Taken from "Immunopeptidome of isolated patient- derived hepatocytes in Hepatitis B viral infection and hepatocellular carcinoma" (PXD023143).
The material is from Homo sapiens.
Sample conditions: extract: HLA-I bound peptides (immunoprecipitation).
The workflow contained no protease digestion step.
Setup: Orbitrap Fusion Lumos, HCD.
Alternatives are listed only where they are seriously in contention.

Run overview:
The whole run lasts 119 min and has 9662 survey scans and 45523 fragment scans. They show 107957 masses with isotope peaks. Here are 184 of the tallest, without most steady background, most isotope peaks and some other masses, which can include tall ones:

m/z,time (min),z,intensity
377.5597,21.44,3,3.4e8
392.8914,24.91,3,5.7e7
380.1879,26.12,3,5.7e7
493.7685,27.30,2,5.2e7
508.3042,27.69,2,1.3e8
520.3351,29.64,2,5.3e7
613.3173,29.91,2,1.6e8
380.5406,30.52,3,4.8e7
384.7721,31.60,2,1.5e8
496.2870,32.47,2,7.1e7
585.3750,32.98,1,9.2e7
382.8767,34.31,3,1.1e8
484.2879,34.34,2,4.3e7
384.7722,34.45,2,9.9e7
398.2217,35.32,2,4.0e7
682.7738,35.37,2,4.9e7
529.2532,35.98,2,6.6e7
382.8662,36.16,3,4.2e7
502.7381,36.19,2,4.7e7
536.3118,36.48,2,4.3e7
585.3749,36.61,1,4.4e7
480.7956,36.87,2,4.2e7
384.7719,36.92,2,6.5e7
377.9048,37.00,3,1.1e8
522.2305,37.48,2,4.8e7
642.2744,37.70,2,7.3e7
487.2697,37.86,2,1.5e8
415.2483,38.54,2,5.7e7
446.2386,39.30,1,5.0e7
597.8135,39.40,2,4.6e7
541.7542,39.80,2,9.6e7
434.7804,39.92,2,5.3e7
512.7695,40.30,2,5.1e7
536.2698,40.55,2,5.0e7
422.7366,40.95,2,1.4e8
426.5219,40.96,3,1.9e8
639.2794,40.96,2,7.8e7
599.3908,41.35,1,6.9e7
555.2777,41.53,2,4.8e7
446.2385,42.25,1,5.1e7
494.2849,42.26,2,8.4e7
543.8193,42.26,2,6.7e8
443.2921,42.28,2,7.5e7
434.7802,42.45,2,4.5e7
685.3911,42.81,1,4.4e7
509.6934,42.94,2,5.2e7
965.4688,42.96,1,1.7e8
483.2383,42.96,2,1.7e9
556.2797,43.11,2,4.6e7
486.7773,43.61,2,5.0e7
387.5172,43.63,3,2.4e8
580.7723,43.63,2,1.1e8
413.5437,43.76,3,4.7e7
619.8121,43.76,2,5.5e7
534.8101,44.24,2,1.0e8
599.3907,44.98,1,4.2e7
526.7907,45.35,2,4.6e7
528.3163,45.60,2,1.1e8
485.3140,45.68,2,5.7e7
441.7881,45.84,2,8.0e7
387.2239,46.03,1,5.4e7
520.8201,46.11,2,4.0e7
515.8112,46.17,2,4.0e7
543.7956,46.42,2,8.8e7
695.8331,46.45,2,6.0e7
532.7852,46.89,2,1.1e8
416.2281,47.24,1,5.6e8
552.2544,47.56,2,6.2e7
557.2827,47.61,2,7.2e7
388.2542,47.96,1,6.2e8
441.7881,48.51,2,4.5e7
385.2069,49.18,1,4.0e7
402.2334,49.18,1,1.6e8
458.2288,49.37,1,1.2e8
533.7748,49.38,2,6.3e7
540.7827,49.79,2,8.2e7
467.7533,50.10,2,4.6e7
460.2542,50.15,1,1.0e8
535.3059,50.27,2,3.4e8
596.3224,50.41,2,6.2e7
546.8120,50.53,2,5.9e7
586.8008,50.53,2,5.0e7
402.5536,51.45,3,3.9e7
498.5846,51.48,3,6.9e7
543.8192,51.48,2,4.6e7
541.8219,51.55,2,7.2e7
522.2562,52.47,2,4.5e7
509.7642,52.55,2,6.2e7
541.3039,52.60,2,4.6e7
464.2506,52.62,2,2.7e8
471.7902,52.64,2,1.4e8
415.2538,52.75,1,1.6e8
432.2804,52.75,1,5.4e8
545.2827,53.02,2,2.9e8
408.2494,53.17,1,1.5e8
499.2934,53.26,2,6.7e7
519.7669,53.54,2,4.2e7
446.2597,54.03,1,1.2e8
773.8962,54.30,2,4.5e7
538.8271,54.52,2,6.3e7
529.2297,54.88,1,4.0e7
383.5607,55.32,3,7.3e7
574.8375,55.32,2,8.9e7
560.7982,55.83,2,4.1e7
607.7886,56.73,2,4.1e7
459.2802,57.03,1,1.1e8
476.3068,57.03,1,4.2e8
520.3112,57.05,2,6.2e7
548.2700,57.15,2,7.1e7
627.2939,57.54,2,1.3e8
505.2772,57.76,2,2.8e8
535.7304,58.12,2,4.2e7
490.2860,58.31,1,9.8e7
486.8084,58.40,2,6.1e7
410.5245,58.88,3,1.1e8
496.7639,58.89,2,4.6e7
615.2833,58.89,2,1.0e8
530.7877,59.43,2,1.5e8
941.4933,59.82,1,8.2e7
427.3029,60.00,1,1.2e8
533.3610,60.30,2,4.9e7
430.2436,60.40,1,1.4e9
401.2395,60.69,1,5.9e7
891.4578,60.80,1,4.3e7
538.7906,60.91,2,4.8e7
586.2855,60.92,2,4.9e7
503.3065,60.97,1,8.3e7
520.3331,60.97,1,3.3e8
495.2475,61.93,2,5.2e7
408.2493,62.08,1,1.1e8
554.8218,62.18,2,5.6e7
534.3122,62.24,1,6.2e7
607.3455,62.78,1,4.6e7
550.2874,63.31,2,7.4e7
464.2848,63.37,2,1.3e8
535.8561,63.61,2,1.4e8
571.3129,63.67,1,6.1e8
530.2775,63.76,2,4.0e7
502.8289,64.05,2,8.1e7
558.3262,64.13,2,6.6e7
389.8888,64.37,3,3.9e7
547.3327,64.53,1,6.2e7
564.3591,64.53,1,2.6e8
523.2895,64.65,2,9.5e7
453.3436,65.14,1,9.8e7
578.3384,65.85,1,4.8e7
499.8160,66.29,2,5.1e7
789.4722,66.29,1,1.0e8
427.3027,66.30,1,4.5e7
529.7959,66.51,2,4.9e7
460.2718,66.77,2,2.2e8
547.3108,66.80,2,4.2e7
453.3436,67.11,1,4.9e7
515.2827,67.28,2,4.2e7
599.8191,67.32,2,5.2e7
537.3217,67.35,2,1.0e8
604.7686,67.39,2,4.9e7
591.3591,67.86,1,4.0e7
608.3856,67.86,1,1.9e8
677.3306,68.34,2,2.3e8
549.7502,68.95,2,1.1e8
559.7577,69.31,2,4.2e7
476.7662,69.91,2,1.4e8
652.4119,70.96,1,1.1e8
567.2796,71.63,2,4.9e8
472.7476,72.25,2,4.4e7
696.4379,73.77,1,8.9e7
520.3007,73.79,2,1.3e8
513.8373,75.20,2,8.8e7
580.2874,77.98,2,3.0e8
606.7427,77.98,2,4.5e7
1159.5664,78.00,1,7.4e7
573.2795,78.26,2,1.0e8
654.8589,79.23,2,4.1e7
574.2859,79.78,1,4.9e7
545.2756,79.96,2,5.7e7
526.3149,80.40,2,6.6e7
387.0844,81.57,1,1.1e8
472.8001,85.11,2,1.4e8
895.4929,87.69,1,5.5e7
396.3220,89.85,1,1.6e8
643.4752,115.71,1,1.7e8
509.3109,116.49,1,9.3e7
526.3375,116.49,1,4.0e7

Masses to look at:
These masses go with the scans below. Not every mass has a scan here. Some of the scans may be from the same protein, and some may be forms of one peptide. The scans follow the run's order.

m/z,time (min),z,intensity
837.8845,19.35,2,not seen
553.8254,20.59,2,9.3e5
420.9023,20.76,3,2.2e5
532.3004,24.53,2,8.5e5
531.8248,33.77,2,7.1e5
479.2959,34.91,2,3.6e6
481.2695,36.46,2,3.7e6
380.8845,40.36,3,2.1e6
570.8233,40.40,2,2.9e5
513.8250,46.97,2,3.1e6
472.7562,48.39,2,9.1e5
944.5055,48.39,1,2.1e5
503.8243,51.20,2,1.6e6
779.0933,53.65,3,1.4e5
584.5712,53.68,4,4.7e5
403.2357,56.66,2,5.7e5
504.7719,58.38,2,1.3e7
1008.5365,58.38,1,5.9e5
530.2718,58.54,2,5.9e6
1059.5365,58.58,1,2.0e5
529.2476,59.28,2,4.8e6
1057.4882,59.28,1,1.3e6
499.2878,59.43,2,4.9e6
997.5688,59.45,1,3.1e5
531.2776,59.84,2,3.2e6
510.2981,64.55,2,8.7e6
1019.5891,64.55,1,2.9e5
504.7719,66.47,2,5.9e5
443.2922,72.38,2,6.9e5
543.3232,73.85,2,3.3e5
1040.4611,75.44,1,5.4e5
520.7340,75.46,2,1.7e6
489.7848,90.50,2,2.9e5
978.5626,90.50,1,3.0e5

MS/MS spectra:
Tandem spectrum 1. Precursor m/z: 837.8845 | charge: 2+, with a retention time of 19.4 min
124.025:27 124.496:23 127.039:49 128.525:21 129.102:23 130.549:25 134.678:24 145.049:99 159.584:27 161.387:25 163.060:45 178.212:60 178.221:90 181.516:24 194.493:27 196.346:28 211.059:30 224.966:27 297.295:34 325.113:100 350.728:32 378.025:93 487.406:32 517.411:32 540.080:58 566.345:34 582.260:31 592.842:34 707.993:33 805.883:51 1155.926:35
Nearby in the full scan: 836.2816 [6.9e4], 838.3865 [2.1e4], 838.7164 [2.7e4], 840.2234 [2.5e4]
Proposed sequence: no reliable match

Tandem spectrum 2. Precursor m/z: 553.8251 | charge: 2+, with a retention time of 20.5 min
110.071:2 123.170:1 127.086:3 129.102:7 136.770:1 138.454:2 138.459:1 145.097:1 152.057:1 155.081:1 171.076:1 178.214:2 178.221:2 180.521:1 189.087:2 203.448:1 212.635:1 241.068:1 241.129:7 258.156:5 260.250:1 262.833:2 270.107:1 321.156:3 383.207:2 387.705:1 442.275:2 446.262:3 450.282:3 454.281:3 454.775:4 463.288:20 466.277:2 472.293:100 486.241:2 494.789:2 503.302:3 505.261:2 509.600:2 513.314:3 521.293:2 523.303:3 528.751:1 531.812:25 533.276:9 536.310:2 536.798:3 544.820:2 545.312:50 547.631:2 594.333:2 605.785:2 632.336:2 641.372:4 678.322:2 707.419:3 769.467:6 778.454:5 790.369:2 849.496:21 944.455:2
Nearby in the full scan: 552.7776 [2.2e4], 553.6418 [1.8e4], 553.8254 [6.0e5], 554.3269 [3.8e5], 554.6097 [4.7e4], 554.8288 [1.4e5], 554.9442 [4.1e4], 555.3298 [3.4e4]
Proposed sequence: TRAALQKRY
Confidence: 0.99
Close rivals: nothing close
Source protein: Rho-related GTP-binding protein RhoB (RHOB, P62745)
Peak annotations: 241.129 [b2-NH3], 258.156 [b2], 321.156 [y2-NH3], 383.207 [b4-NH3], 454.281 [b8-H2O 2+], 454.775 [b8-NH3 2+], 463.288 [b8 2+], 466.277 [y3], 494.789 [y8-NH3 2+], 503.302 [y8 2+], 513.314 [b5], 544.820 [precursor-H2O 2+], 545.312 [precursor-NH3 2+], 594.333 [y4], 641.372 [b6], 707.419 [y5], 769.467 [b7], 778.454 [y6], 849.496 [y7]

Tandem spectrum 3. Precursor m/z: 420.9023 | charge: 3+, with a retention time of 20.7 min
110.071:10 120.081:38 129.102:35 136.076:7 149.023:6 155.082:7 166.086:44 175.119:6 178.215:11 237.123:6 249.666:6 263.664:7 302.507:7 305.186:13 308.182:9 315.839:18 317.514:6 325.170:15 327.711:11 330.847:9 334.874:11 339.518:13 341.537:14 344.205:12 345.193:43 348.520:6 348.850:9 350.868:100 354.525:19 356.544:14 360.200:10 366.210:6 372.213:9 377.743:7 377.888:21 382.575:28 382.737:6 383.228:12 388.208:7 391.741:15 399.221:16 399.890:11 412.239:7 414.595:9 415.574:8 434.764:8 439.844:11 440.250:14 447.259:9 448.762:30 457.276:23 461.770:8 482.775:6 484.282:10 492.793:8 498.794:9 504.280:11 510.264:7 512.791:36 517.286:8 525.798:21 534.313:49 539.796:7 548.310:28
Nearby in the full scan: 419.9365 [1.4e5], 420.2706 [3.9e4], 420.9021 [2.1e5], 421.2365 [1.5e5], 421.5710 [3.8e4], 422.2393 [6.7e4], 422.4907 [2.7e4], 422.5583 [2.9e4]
Proposed sequence: RRNVKQNQAF
Confidence: 0.99
Close rivals: nothing close
Source protein: Mechanosensitive cation channel TMEM63A (TMEM63A, O94886)
Peak annotations: 120.081 [immonium F], 166.086 [y1], 237.123 [y2], 263.664 [b4 2+], 327.711 [b5 2+], 382.737 [b6-H2O 2+], 383.228 [b6-NH3 2+], 391.741 [b6 2+], 440.250 [b7-NH3 2+], 448.762 [b7 2+], 504.280 [b8-NH3 2+], 512.791 [b8 2+], 539.796 [b9-NH3 2+], 548.310 [b9 2+]

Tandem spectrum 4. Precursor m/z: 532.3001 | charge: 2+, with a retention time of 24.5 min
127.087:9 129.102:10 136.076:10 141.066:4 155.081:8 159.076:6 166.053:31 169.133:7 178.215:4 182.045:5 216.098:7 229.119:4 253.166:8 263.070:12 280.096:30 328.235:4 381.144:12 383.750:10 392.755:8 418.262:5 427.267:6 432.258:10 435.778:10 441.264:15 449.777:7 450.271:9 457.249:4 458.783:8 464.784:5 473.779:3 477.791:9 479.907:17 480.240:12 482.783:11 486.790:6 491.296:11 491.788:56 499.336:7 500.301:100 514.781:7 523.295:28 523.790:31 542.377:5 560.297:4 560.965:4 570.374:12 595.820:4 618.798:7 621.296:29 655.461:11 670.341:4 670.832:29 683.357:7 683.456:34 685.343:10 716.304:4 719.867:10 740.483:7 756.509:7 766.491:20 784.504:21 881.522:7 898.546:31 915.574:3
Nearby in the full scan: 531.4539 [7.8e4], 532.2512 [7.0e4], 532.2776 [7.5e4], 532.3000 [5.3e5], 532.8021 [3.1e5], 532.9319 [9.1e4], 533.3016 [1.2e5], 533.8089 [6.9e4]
Proposed sequence: IRTKALTNM[+15.9949]
Confidence: 0.99
Close rivals: nothing close
Source protein: Polymerase delta-interacting protein 3 (POLDIP3, Q9BY77)
Peak annotations: 166.053 [y1], 216.098 [y2-CH4SO], 253.166 [b2-NH3], 263.070 [y2-NH3], 280.096 [y2], 381.144 [y3], 383.750 [b7-H2O 2+], 392.755 [b7 2+], 441.264 [b8-NH3 2+], 449.777 [b8 2+], 499.336 [b4], 500.301 [precursor-CH4SO 2+], 523.295 [precursor-H2O 2+], 523.790 [precursor-NH3 2+], 542.377 [a5], 570.374 [b5], 655.461 [a6], 683.456 [b6], 756.509 [a7], 766.491 [b7-H2O], 784.504 [b7], 881.522 [b8-NH3], 898.546 [b8]

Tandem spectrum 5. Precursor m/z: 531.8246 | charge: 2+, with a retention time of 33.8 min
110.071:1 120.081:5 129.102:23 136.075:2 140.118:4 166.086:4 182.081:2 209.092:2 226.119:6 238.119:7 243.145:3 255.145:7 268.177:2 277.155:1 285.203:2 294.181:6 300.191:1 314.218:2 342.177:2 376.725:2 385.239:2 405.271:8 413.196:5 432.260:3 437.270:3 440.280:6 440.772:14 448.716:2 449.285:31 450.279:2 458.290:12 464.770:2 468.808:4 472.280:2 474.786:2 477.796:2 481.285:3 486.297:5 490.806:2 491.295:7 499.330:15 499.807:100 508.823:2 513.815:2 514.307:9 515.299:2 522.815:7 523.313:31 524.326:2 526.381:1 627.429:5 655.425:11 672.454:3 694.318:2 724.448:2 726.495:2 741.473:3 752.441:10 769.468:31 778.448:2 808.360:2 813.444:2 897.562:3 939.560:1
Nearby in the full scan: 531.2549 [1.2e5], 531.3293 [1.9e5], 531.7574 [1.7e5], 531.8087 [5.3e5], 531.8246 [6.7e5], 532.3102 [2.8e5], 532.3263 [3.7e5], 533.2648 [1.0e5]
Proposed sequence: KRLGSLNKF
Confidence: 0.99
Close rivals: nothing close
Source protein: Probable ATP-dependent RNA helicase DDX47 (DDX47, Q9H0S4)
Peak annotations: 120.081 [immonium F], 166.086 [y1], 268.177 [b2-NH3], 277.155 [y2-NH3], 285.203 [b2], 294.181 [y2], 376.725 [b7-NH3 2+], 385.239 [b7 2+], 440.280 [b8-H2O 2+], 440.772 [b8-NH3 2+], 449.285 [b8 2+], 522.815 [precursor-H2O 2+], 523.313 [precursor-NH3 2+], 524.326 [b5-H2O], 627.429 [a6], 655.425 [b6], 741.473 [a7], 752.441 [b7-NH3], 769.468 [b7], 778.448 [y7], 897.562 [b8]

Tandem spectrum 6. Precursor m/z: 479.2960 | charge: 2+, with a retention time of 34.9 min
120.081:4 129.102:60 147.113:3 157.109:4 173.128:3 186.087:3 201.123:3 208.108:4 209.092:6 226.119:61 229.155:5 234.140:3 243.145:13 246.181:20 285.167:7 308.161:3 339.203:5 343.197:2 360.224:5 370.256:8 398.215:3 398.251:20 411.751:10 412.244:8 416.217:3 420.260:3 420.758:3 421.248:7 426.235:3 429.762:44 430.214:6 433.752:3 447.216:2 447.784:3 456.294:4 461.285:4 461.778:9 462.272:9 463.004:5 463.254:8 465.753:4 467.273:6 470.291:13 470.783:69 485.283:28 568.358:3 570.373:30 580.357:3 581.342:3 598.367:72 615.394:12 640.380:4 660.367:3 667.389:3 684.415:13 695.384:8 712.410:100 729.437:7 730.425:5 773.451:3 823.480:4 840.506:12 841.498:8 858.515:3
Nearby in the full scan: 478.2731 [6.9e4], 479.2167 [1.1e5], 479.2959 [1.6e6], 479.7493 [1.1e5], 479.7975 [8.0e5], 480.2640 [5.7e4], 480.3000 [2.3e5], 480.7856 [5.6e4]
Proposed sequence: RQISLNKV
Confidence: 0.99
Close rivals: nothing close
Source protein: UDP-N-acetylhexosamine pyrophosphorylase-like protein 1 (UAP1L1, Q3KQV9)
Peak annotations: 173.128 [internal IS-CO], 201.123 [internal IS], 229.155 [y2-NH3], 234.140 [b4-H2O 2+], 243.145 [b4 2+], 246.181 [y2], 285.167 [b2], 343.197 [y3-NH3], 360.224 [y3], 370.256 [a3], 398.251 [b3], 411.751 [b7-H2O 2+], 412.244 [b7-NH3 2+], 420.758 [b7 2+], 467.273 [b4-H2O], 470.291 [precursor-H2O 2+], 470.783 [precursor-NH3 2+], 485.283 [b4], 570.373 [a5], 580.357 [b5-H2O], 581.342 [b5-NH3], 598.367 [b5], 684.415 [a6], 695.384 [b6-NH3], 712.410 [b6], 823.480 [b7-NH3], 840.506 [b7]

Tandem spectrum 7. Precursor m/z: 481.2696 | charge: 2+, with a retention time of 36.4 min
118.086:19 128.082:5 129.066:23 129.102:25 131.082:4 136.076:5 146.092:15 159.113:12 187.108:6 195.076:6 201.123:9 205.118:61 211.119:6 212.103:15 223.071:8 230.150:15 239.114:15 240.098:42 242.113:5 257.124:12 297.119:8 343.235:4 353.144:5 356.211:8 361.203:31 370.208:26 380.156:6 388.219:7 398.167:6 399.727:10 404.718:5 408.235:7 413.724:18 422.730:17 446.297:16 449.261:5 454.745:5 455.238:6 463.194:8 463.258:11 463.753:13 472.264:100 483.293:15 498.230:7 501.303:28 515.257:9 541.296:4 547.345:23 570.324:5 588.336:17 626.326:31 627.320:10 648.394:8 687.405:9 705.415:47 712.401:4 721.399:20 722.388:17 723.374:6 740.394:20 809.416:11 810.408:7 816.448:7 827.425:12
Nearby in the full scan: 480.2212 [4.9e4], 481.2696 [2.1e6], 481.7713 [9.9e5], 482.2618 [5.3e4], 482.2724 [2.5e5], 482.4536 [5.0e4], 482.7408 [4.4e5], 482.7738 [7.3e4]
Proposed sequence: QQGTTKLSV
Confidence: 0.99
Close rivals: nothing close
Source protein: Beta-sarcoglycan (SGCB, Q16585)
Peak annotations: 118.086 [y1], 187.108 [y2-H2O], 201.123 [internal LS], 205.118 [y2], 230.150 [internal TK], 239.114 [b2-H2O], 240.098 [b2-NH3], 257.124 [b2], 297.119 [b3-NH3], 343.235 [internal TKL], 370.208 [b7-H2O 2+], 388.219 [internal GTTK], 398.167 [b4-NH3], 408.235 [y8-H2O 2+], 413.724 [b8-H2O 2+], 422.730 [b8 2+], 446.297 [y4], 472.264 [precursor-H2O 2+], 498.230 [b5-H2O], 547.345 [y5], 626.326 [b6-H2O], 648.394 [y6], 687.405 [y7-H2O], 705.415 [y7], 740.394 [b7-NH3], 816.448 [y8-NH3], 827.425 [b8-NH3]

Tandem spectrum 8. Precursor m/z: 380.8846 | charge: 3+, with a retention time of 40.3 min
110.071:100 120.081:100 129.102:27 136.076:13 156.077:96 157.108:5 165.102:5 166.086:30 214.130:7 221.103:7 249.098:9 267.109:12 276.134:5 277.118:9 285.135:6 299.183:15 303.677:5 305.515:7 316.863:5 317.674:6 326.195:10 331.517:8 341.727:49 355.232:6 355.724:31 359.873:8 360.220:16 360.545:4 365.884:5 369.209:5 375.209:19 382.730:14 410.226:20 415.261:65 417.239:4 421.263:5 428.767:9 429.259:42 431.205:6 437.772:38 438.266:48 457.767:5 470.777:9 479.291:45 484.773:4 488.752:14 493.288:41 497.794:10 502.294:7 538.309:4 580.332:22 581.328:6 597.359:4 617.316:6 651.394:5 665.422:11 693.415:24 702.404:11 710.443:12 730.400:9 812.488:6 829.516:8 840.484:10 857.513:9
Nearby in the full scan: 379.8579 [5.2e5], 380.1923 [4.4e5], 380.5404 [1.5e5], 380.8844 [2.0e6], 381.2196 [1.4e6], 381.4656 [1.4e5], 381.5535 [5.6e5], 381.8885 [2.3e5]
Proposed sequence: RRNLGLFQH
Confidence: 0.99
Close rivals: nothing close
Source protein: Alpha-mannosidase 2 (MAN2A1, Q16706)
Peak annotations: 110.071 [immonium H], 120.081 [immonium F], 156.077 [y1], 157.108 [b2 2+], 214.130 [b3 2+], 267.109 [y2-NH3], 276.134 [internal FQ], 299.183 [b5 2+], 355.724 [b6 2+], 375.209 [precursor-NH3 3+], 410.226 [b3-NH3], 429.259 [b7 2+], 431.205 [y3], 484.773 [b8-NH3 2+], 493.288 [b8 2+], 580.332 [b5-NH3], 597.359 [b5], 693.415 [b6-NH3], 710.443 [b6], 829.516 [a7], 840.484 [b7-NH3], 857.513 [b7]

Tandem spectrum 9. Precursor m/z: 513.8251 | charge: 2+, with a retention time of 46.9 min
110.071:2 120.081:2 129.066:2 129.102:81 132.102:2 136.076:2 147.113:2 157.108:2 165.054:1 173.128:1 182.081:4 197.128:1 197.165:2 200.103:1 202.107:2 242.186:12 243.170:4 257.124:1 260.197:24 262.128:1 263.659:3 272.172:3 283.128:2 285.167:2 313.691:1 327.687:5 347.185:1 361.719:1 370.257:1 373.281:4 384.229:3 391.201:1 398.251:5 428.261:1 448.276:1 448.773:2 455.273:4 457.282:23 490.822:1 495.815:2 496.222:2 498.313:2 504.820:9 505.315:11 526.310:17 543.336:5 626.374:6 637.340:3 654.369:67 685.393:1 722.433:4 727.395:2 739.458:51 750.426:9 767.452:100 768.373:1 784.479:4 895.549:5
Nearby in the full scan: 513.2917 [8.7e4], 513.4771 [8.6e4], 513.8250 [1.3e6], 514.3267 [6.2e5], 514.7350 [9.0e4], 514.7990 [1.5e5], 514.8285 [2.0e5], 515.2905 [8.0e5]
Proposed sequence: RQIGAQLKL
Confidence: 0.99
Close rivals: nothing close
Source protein: Uracil phosphoribosyltransferase homolog (UPRT, Q96BW1)
Peak annotations: 129.066 [internal GA], 132.102 [y1], 200.103 [internal AQ], 242.186 [y2-H2O], 243.170 [y2-NH3], 257.124 [internal GAQ], 260.197 [y2], 263.659 [b5 2+], 285.167 [b2], 327.687 [b6 2+], 370.257 [a3], 373.281 [y3], 384.229 [b7 2+], 398.251 [b3], 448.276 [b8 2+], 455.273 [b4], 498.313 [a5], 504.820 [precursor-H2O 2+], 505.315 [precursor-NH3 2+], 526.310 [b5], 626.374 [a6], 637.340 [b6-NH3], 654.369 [b6], 739.458 [a7], 750.426 [b7-NH3], 767.452 [b7], 895.549 [b8]

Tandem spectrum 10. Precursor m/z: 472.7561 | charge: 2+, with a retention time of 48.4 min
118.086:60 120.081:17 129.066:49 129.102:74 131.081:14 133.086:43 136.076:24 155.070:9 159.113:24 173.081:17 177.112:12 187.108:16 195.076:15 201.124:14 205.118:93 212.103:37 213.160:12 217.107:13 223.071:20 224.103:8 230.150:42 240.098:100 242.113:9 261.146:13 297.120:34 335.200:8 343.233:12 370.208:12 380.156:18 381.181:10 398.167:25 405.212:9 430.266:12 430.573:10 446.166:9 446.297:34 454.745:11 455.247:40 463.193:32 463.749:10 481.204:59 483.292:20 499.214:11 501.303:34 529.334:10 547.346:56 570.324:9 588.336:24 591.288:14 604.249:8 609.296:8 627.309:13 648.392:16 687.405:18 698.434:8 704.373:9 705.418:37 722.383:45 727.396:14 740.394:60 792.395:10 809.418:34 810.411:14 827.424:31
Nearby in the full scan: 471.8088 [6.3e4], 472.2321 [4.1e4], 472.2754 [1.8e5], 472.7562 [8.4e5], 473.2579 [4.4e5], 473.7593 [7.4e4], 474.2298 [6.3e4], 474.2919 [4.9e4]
Relative to scan 7, the neutral mass is about 17.03 Da lighter. Recurring here: scan 7's y1, y2, y4, y5, y6 and y7. Shifted by that mass: that scan's b2 to 240.098.
Proposed sequence: [-17.0265]-QQGTTKLSV
Confidence: 0.99
Close rivals: nothing close
Source protein: Beta-sarcoglycan (SGCB, Q16585)
Peak annotations: 118.086 [y1], 187.108 [y2-H2O], 201.124 [internal LS], 205.118 [y2], 212.103 [a2], 223.071 [b2-NH3], 230.150 [internal TK], 240.098 [b2], 297.120 [b3], 343.233 [internal TKL], 380.156 [b4-H2O], 398.167 [b4], 405.212 [b8-H2O 2+], 430.266 [internal TKLS], 446.297 [y4], 463.749 [precursor-H2O 2+], 481.204 [b5-H2O], 499.214 [b5], 529.334 [y5-H2O], 547.346 [y5], 609.296 [b6-H2O], 627.309 [b6], 648.392 [y6], 687.405 [y7-H2O], 705.418 [y7], 722.383 [b7-H2O], 740.394 [b7], 809.418 [b8-H2O], 827.424 [b8]

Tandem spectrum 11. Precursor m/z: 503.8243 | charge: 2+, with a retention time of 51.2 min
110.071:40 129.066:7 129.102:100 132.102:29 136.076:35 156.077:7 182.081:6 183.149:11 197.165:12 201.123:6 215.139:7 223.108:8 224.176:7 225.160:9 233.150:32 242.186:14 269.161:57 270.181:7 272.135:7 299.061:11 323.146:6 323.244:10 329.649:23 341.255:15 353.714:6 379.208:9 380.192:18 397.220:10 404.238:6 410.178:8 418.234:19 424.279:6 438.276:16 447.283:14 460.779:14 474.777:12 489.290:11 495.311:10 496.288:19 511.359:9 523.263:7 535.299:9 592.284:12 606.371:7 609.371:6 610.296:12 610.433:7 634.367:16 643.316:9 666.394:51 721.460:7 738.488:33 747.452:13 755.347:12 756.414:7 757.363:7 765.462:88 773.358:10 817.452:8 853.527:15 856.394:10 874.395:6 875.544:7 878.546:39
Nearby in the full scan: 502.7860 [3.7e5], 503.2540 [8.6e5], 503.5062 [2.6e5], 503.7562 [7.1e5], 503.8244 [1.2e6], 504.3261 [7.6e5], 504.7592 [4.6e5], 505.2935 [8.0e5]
Proposed sequence: KLVGIVQHI
Confidence: 0.99
Close rivals: nothing close
Source protein: E3 ubiquitin-protein ligase TRIM23 (TRIM23, P36406)
Peak annotations: 110.071 [immonium H], 132.102 [y1], 224.176 [b2-H2O], 225.160 [b2-NH3], 242.186 [b2], 269.161 [y2], 270.181 [internal LVG], 323.244 [b3-H2O], 341.255 [b3], 379.208 [y3-H2O], 380.192 [y3-NH3], 397.220 [y3], 438.276 [b8 2+], 495.311 [precursor-NH3 2+], 496.288 [y4], 511.359 [b5], 609.371 [y5], 610.433 [b6], 666.394 [y6], 721.460 [b7-NH3], 738.488 [b7], 765.462 [y7], 875.544 [b8], 878.546 [y8]
Likely also present: GQHSISYTL (2+, m/z 503.25): 233.150 [y2], 323.146 [b3], 410.178 [b4], 523.263 [b5], 610.296 [b6], 773.358 [b7]

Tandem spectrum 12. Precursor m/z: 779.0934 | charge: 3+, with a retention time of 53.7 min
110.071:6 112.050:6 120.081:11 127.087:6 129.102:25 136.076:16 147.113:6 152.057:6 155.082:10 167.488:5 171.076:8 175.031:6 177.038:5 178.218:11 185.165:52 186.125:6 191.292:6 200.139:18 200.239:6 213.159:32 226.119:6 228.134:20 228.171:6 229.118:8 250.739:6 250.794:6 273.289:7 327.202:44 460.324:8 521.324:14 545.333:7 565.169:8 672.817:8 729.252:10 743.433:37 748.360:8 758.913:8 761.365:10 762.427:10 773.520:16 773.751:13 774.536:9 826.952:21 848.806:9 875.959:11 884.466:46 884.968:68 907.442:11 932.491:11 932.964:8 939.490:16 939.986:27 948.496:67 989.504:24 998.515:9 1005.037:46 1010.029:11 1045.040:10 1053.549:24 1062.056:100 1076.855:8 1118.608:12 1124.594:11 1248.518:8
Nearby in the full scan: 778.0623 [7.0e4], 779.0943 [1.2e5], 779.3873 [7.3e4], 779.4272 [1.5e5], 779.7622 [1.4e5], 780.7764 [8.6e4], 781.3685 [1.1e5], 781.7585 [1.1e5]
Proposed sequence: VLNLQDESFTRGSDSLIKGKK
Confidence: 0.99
Close rivals: nothing close
Source protein: Prohibitin-2 (PHB2, Q99623)
Peak annotations: 120.081 [immonium F], 129.102 [y1-H2O], 147.113 [y1], 185.165 [a2], 186.125 [internal KG], 200.139 [internal LN-CO], 213.159 [b2], 228.134 [internal LN], 327.202 [b3], 460.324 [y4], 762.427 [y14 2+], 773.520 [y7], 826.952 [y15 2+], 875.959 [y16-NH3 2+], 884.466 [y16 2+], 884.968 [y16 2+ isotope], 939.490 [y17-H2O 2+], 939.986 [y17-NH3 2+], 948.496 [y17 2+], 1005.037 [y18 2+], 1053.549 [y19-NH3 2+], 1062.056 [y19 2+], 1118.608 [y20 2+]

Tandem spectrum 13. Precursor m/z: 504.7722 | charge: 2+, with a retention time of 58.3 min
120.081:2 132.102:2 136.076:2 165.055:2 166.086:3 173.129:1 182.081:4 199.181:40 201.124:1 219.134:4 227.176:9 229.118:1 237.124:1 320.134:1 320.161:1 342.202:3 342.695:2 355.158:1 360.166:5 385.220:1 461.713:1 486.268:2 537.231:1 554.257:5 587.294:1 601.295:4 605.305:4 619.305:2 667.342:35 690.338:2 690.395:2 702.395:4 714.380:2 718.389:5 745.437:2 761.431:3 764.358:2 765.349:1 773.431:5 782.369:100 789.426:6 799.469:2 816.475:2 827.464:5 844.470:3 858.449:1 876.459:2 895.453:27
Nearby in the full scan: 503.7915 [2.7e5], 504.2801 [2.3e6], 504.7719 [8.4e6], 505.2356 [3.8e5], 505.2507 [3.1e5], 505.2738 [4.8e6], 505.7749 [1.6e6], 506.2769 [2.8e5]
Proposed sequence: LLDIRSEY
Confidence: 0.99
Close rivals: nothing close
Source protein: Annexin A11 (ANXA11, P50995)
Peak annotations: 136.076 [immonium Y], 182.081 [y1], 199.181 [a2], 201.124 [internal LD-CO], 227.176 [b2], 229.118 [internal LD], 342.202 [b3], 385.220 [internal DIR], 486.268 [internal IRSE], 537.231 [y4-NH3], 554.257 [y4], 667.342 [y5], 764.358 [y6-H2O], 765.349 [y6-NH3], 782.369 [y6], 799.469 [a7], 827.464 [b7], 895.453 [y7]

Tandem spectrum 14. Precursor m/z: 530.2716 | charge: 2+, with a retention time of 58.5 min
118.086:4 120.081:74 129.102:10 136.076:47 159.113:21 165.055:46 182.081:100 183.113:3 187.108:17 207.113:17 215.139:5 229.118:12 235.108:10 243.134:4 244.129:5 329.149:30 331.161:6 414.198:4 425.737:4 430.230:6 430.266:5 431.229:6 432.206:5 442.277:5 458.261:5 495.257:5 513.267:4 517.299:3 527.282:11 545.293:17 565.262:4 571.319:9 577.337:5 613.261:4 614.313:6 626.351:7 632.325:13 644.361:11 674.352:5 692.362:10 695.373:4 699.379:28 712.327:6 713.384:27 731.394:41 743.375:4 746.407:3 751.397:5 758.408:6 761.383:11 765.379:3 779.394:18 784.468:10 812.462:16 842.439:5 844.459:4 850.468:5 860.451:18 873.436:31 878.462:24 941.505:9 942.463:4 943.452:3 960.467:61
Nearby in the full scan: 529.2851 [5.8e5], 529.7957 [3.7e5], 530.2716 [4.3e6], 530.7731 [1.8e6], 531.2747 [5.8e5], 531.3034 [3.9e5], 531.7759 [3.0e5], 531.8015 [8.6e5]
Proposed sequence: VSDKTLSFY
Confidence: 0.99
Close rivals: nothing close
Source protein: ATP-binding cassette sub-family F member 2 (ABCF2, Q9UG63)
Peak annotations: 120.081 [immonium F], 136.076 [immonium Y], 159.113 [a2], 182.081 [y1], 187.108 [b2], 207.113 [internal SF-CO], 215.139 [internal TL], 235.108 [internal SF], 244.129 [internal DK], 329.149 [y2], 331.161 [internal SDK], 430.230 [b4], 430.266 [internal KTLS], 432.206 [internal SDKT], 458.261 [internal DKTL], 513.267 [b5-H2O], 626.351 [b6-H2O], 644.361 [b6], 713.384 [b7-H2O], 731.394 [b7], 758.408 [y6], 850.468 [a8], 860.451 [b8-H2O], 873.436 [y7], 878.462 [b8], 942.463 [y8-H2O], 960.467 [y8]

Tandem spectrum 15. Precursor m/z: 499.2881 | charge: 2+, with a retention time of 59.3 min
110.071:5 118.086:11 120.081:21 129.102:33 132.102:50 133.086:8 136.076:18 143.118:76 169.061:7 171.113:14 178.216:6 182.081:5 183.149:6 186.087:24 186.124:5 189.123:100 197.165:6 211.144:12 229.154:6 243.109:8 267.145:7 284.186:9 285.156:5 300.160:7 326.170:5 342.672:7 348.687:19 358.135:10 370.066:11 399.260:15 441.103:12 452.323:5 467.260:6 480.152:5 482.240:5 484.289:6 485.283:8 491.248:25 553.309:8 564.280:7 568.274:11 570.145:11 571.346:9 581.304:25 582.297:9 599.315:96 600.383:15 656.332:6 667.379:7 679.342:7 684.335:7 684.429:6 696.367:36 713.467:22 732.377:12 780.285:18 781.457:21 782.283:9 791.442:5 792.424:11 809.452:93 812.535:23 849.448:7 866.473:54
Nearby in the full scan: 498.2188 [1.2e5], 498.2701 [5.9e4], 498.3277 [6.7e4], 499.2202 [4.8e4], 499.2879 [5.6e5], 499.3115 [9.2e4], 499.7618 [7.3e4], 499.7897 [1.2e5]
Proposed sequence: KINQDPLGI
Confidence: 0.99
Close rivals: nothing close
Source protein: Alpha-N-acetylgalactosaminidase (NAGA, P17050)
Peak annotations: 132.102 [y1], 171.113 [y2-H2O], 183.149 [internal PL-CO], 189.123 [y2], 211.144 [internal PL], 243.109 [internal NQ], 300.160 [b5 2+], 326.170 [internal DPL], 348.687 [b6 2+], 358.135 [internal NQD], 399.260 [y4], 467.260 [b4-NH3], 484.289 [b4], 581.304 [b5-H2O], 599.315 [b5], 679.342 [b6-NH3], 696.367 [b6], 781.457 [a7], 791.442 [b7-H2O], 792.424 [b7-NH3], 809.452 [b7], 849.448 [b8-NH3], 866.473 [b8]

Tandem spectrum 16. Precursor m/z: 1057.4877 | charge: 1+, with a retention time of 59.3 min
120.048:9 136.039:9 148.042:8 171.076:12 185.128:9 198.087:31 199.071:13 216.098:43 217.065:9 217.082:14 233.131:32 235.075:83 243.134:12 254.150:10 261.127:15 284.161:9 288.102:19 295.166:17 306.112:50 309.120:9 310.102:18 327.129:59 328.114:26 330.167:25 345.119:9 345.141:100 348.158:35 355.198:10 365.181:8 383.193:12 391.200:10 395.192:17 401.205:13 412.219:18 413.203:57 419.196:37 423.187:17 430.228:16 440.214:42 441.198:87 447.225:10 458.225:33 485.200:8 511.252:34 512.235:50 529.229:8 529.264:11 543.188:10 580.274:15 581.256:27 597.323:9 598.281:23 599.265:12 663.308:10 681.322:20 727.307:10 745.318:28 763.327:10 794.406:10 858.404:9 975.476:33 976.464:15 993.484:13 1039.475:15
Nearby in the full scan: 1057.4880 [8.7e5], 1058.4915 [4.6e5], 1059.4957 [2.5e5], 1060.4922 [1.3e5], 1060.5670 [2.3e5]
Proposed sequence: QSEIASM[+15.9949]LY
Confidence: 0.99
Close rivals: nothing close
Source protein: KN motif and ankyrin repeat domain-containing protein 2 (KANK2, Q63ZY3)
Peak annotations: 216.098 [b2], 288.102 [internal ASM[+15.9949]-H2O], 295.166 [y2], 306.112 [internal ASM[+15.9949]], 330.167 [internal SEI], 345.141 [b3], 348.158 [internal SM[+15.9949]L], 401.205 [internal SEIA], 419.196 [internal IASM[+15.9949]], 430.228 [a4], 440.214 [b4-H2O], 441.198 [b4-NH3], 458.225 [b4], 511.252 [b5-H2O], 512.235 [b5-NH3], 529.229 [y4], 529.264 [b5], 598.281 [b6-H2O], 599.265 [b6-NH3], 745.318 [b7-H2O], 763.327 [b7], 858.404 [b8-H2O], 993.484 [precursor-CH4SO], 1039.475 [precursor-H2O]

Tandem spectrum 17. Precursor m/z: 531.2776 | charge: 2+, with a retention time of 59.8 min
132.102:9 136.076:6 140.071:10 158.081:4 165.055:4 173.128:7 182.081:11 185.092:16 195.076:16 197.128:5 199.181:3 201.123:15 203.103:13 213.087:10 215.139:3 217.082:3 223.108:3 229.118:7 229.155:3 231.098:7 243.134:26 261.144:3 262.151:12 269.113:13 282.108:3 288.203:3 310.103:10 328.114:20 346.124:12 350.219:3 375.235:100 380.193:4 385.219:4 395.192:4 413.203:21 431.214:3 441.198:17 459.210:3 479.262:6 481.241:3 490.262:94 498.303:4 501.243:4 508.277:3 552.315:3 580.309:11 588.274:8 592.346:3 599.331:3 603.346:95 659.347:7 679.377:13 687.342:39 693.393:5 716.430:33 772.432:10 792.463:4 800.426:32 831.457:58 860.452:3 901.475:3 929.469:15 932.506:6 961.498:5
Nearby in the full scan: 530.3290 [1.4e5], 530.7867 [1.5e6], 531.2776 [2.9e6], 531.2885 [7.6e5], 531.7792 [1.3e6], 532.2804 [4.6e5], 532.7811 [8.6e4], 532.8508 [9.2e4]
Proposed sequence: ETDLLDIRS
Confidence: 0.99
Close rivals: nothing close
Source protein: Annexin A11 (ANXA11, P50995)
Peak annotations: 203.103 [a2], 213.087 [b2-H2O], 217.082 [internal TD], 229.118 [internal DL], 231.098 [b2], 262.151 [y2], 328.114 [b3-H2O], 346.124 [b3], 375.235 [y3], 385.219 [internal DIR], 431.214 [a4], 441.198 [b4-H2O], 459.210 [b4], 490.262 [y4], 498.303 [internal LDIR], 603.346 [y5], 716.430 [y6], 831.457 [y7], 932.506 [y8]
Likely also present: VTELHVISY (2+, m/z 530.79): 182.081 [y1], 201.123 [b2], 269.113 [y2], 580.309 [b5], 679.377 [b6], 792.463 [b7], 860.452 [y7], 961.498 [y8]

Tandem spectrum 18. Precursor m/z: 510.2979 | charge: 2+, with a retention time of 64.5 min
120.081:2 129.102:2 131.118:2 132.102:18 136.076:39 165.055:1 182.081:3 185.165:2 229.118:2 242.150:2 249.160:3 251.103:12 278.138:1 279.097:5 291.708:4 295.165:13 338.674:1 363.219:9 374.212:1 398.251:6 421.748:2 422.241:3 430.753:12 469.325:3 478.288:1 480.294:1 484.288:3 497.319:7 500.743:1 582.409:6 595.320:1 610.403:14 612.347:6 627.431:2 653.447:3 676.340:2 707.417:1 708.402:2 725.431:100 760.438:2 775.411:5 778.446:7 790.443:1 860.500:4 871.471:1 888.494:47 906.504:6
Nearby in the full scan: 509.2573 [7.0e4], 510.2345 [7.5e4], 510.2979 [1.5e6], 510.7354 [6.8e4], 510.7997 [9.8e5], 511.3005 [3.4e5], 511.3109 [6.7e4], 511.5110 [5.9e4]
Proposed sequence: LQRVIDYI
Confidence: 0.99
Close rivals: nothing close
Source protein: DNA-binding protein inhibitor ID-3 (ID3, Q02535)
Peak annotations: 132.102 [y1], 136.076 [immonium Y], 229.118 [internal ID], 242.150 [b2], 251.103 [internal DY-CO], 279.097 [internal DY], 295.165 [y2], 363.219 [b6 2+], 398.251 [b3], 469.325 [a4], 480.294 [b4-NH3], 484.288 [internal RVID], 497.319 [b4], 582.409 [a5], 610.403 [b5], 707.417 [b6-H2O], 708.402 [b6-NH3], 725.431 [b6], 760.438 [y6-H2O], 778.446 [y6], 860.500 [a7], 871.471 [b7-NH3], 888.494 [b7], 906.504 [y7]

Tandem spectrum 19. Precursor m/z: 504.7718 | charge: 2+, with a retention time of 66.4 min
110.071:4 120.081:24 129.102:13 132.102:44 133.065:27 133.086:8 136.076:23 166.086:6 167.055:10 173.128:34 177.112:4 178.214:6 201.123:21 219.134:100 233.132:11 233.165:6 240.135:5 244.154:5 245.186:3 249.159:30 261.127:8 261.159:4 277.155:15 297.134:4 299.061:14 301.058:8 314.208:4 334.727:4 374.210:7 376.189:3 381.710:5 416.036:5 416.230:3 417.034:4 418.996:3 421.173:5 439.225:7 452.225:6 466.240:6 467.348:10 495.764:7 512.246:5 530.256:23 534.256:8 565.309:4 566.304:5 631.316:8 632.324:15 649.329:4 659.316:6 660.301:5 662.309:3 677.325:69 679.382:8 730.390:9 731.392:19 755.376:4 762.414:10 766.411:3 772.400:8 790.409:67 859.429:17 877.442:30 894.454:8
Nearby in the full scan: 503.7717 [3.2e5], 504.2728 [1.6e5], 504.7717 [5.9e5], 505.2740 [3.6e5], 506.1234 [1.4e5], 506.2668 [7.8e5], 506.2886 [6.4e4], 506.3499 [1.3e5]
Proposed sequence: KQSADFLSI
Confidence: 0.99
Close rivals: nothing close
Source protein: Dedicator of cytokinesis protein 11 (DOCK11, Q5JSL3)
Peak annotations: 120.081 [immonium F], 132.102 [y1], 201.123 [y2-H2O], 219.134 [y2], 233.165 [internal FL-CO], 240.135 [b2-NH3], 261.159 [internal FL], 314.208 [y3-H2O], 376.189 [internal DFL], 421.173 [internal SADF], 439.225 [b8 2+], 495.764 [precursor-H2O 2+], 512.246 [b5-H2O], 530.256 [b5], 649.329 [a6], 659.316 [b6-H2O], 660.301 [b6-NH3], 677.325 [b6], 762.414 [a7], 772.400 [b7-H2O], 790.409 [b7], 859.429 [b8-H2O], 877.442 [b8]

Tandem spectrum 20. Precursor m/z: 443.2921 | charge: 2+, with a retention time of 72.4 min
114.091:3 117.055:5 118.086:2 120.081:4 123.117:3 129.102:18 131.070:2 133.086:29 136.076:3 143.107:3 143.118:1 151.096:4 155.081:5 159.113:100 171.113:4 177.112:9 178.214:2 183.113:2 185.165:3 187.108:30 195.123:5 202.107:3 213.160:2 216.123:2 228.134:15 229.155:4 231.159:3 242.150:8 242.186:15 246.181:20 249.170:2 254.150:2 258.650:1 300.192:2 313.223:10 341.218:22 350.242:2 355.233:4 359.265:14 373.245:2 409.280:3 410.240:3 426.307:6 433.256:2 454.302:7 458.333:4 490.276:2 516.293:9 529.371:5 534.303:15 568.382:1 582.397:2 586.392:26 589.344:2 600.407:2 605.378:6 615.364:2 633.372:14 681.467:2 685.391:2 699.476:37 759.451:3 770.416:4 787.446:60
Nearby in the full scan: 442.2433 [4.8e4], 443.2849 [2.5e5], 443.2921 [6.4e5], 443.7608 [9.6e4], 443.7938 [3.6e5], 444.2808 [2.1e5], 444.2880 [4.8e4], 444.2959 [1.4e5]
Proposed sequence: SVLGAVLKV
Confidence: 0.99
Close rivals: nothing close
Source protein: Dedicator of cytokinesis protein 6 (DOCK6, Q96HP0)
Peak annotations: 118.086 [y1], 143.118 [internal LG-CO], 159.113 [a2], 171.113 [internal LG], 185.165 [internal VL-CO], 187.108 [b2], 213.160 [internal VL], 228.134 [internal GAV], 229.155 [y2-NH3], 242.150 [internal LGA], 242.186 [internal LK], 246.181 [y2], 300.192 [b3], 341.218 [internal VLGA], 350.242 [y7 2+], 359.265 [y3], 410.240 [b5-H2O], 458.333 [y4], 529.371 [y5], 586.392 [y6], 699.476 [y7]

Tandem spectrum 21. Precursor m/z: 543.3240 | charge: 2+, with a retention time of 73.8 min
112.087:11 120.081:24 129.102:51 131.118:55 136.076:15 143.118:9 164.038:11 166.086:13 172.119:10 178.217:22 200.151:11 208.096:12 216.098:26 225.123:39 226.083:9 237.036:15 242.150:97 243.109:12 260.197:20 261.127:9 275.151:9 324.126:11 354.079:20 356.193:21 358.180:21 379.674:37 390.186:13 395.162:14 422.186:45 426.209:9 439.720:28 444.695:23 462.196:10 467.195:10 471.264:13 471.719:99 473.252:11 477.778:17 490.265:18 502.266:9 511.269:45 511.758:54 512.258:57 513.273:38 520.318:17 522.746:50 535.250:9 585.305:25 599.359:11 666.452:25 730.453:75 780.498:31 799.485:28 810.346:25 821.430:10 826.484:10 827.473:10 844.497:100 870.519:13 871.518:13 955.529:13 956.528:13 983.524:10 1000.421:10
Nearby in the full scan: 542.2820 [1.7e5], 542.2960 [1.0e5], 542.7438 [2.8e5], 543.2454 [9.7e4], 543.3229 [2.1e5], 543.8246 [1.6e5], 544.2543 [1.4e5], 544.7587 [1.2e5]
Proposed sequence: LQNPLM[+15.9949]IKI
Confidence: 0.99
Close rivals: nothing close
Source protein: Alpha-N-acetylgalactosaminidase (NAGA, P17050)
Peak annotations: 225.123 [b2-NH3], 242.150 [b2], 260.197 [y2], 356.193 [b3], 358.180 [internal PLM[+15.9949]], 471.264 [internal PLM[+15.9949]I], 477.778 [b8 2+], 520.318 [y4], 599.359 [internal PLM[+15.9949]IK], 666.452 [y6-CH4SO], 730.453 [y6], 780.498 [y7-CH4SO], 827.473 [y7-NH3], 844.497 [y7], 955.529 [y8-NH3], 956.528 [y8-NH3 isotope]

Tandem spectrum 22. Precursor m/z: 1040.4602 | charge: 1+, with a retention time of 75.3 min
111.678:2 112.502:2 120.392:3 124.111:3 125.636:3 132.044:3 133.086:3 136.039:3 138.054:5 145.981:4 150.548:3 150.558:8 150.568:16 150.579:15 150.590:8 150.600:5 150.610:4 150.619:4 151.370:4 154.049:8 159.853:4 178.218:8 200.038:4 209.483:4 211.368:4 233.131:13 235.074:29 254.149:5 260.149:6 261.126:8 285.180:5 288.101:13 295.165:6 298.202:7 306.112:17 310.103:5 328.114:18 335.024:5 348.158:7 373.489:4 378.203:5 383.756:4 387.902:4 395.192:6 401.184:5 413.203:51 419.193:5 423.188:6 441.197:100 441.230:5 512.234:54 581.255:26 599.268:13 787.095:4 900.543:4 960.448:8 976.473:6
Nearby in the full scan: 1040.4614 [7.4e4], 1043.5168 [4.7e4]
Against scan 16, the neutral mass is about 17.03 Da lighter. Shared peaks include that scan's y2. Shifted by that mass: scan 16's b3 to 328.114, b4 to 441.197, b5 to 512.234.
Proposed sequence: [-17.0265]-QSEIASM[+15.9949]LY
Confidence: 0.99
Close rivals: nothing close
Source protein: KN motif and ankyrin repeat domain-containing protein 2 (KANK2, Q63ZY3)
Peak annotations: 288.101 [internal ASM[+15.9949]-H2O], 295.165 [y2], 306.112 [internal ASM[+15.9949]], 328.114 [b3], 348.158 [internal SM[+15.9949]L], 378.203 [y3-CH4SO], 413.203 [a4], 419.193 [internal IASM[+15.9949]], 423.188 [b4-H2O], 441.197 [b4], 512.234 [b5], 581.255 [b6-H2O], 599.268 [b6]

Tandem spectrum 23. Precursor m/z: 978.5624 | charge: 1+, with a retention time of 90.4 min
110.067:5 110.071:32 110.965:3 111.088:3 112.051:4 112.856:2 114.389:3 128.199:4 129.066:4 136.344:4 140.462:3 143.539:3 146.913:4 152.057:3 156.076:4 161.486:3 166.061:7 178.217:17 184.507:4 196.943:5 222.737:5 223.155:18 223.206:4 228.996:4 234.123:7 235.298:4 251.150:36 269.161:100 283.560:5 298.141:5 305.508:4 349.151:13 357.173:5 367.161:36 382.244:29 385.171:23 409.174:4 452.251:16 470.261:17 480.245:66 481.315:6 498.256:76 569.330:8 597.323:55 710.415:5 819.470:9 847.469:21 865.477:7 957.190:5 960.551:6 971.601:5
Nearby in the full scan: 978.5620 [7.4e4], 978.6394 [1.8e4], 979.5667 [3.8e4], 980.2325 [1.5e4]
Proposed sequence: [-17.0265]-QVSSLVLHI
Confidence: 0.99
Close rivals: nothing close
Source protein: Ras GTPase-activating protein 1 (RASA1, P20936)
Peak annotations: 110.071 [immonium H], 251.150 [y2-H2O], 269.161 [y2], 298.141 [b3], 367.161 [b4-H2O], 382.244 [y3], 385.171 [b4], 470.261 [a5], 480.245 [b5-H2O], 481.315 [y4], 498.256 [b5], 569.330 [a6], 597.323 [b6], 710.415 [b7], 819.470 [a8], 847.469 [b8], 960.551 [precursor-H2O]

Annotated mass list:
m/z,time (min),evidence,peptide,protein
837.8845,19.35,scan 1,unknown,-
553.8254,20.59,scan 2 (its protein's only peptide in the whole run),TRAALQKRY,RHOB (rests on one peptide)
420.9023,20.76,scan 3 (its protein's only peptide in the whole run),RRNVKQNQAF,TMEM63A (rests on one peptide)
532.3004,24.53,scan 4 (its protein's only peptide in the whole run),IRTKALTNM[+15.9949],POLDIP3 (rests on one peptide)
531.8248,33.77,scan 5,KRLGSLNKF,DDX47
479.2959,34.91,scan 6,RQISLNKV,UAP1L1
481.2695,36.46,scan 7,QQGTTKLSV,SGCB
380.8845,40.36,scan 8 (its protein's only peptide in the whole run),RRNLGLFQH,MAN2A1 (rests on one peptide)
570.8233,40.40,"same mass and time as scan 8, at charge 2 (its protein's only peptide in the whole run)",RRNLGLFQH,MAN2A1 (rests on one peptide)
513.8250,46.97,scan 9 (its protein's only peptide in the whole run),RQIGAQLKL,UPRT (rests on one peptide)
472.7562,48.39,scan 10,[-17.0265]-QQGTTKLSV,SGCB
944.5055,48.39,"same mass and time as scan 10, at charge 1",[-17.0265]-QQGTTKLSV,SGCB
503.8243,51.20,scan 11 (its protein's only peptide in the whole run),KLVGIVQHI,TRIM23 (rests on one peptide)
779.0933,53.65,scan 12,VLNLQDESFTRGSDSLIKGKK,PHB2
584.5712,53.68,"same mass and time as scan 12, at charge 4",VLNLQDESFTRGSDSLIKGKK,PHB2
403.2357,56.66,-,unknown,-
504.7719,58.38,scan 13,LLDIRSEY,ANXA11
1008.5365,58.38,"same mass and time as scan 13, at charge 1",LLDIRSEY,ANXA11
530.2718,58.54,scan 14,VSDKTLSFY,ABCF2
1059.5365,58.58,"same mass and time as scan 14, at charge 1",VSDKTLSFY,ABCF2
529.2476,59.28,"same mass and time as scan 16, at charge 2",QSEIASM[+15.9949]LY,KANK2
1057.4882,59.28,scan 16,QSEIASM[+15.9949]LY,KANK2
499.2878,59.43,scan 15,KINQDPLGI,NAGA
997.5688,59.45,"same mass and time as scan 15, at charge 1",KINQDPLGI,NAGA
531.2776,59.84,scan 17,ETDLLDIRS,ANXA11
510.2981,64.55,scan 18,LQRVIDYI,ID3
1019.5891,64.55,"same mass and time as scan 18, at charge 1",LQRVIDYI,ID3
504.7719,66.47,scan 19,KQSADFLSI,DOCK11
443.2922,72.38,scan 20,SVLGAVLKV,DOCK6
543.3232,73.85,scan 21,LQNPLM[+15.9949]IKI,NAGA
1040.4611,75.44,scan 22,[-17.0265]-QSEIASM[+15.9949]LY,KANK2
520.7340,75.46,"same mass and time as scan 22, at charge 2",[-17.0265]-QSEIASM[+15.9949]LY,KANK2
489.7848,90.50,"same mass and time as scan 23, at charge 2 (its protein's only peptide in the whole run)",[-17.0265]-QVSSLVLHI,RASA1 (rests on one peptide)
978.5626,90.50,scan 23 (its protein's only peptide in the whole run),[-17.0265]-QVSSLVLHI,RASA1 (rests on one peptide)

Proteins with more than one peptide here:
- Scans 13 and 17: 2 peptides of Annexin A11 (ANXA11, P50995). These scans cover residues 463-473 of its 505 residues.
- Scans 15 and 21: 2 peptides of Alpha-N-acetylgalactosaminidase (NAGA, P17050). These scans cover residues 297-312 of its 411 residues.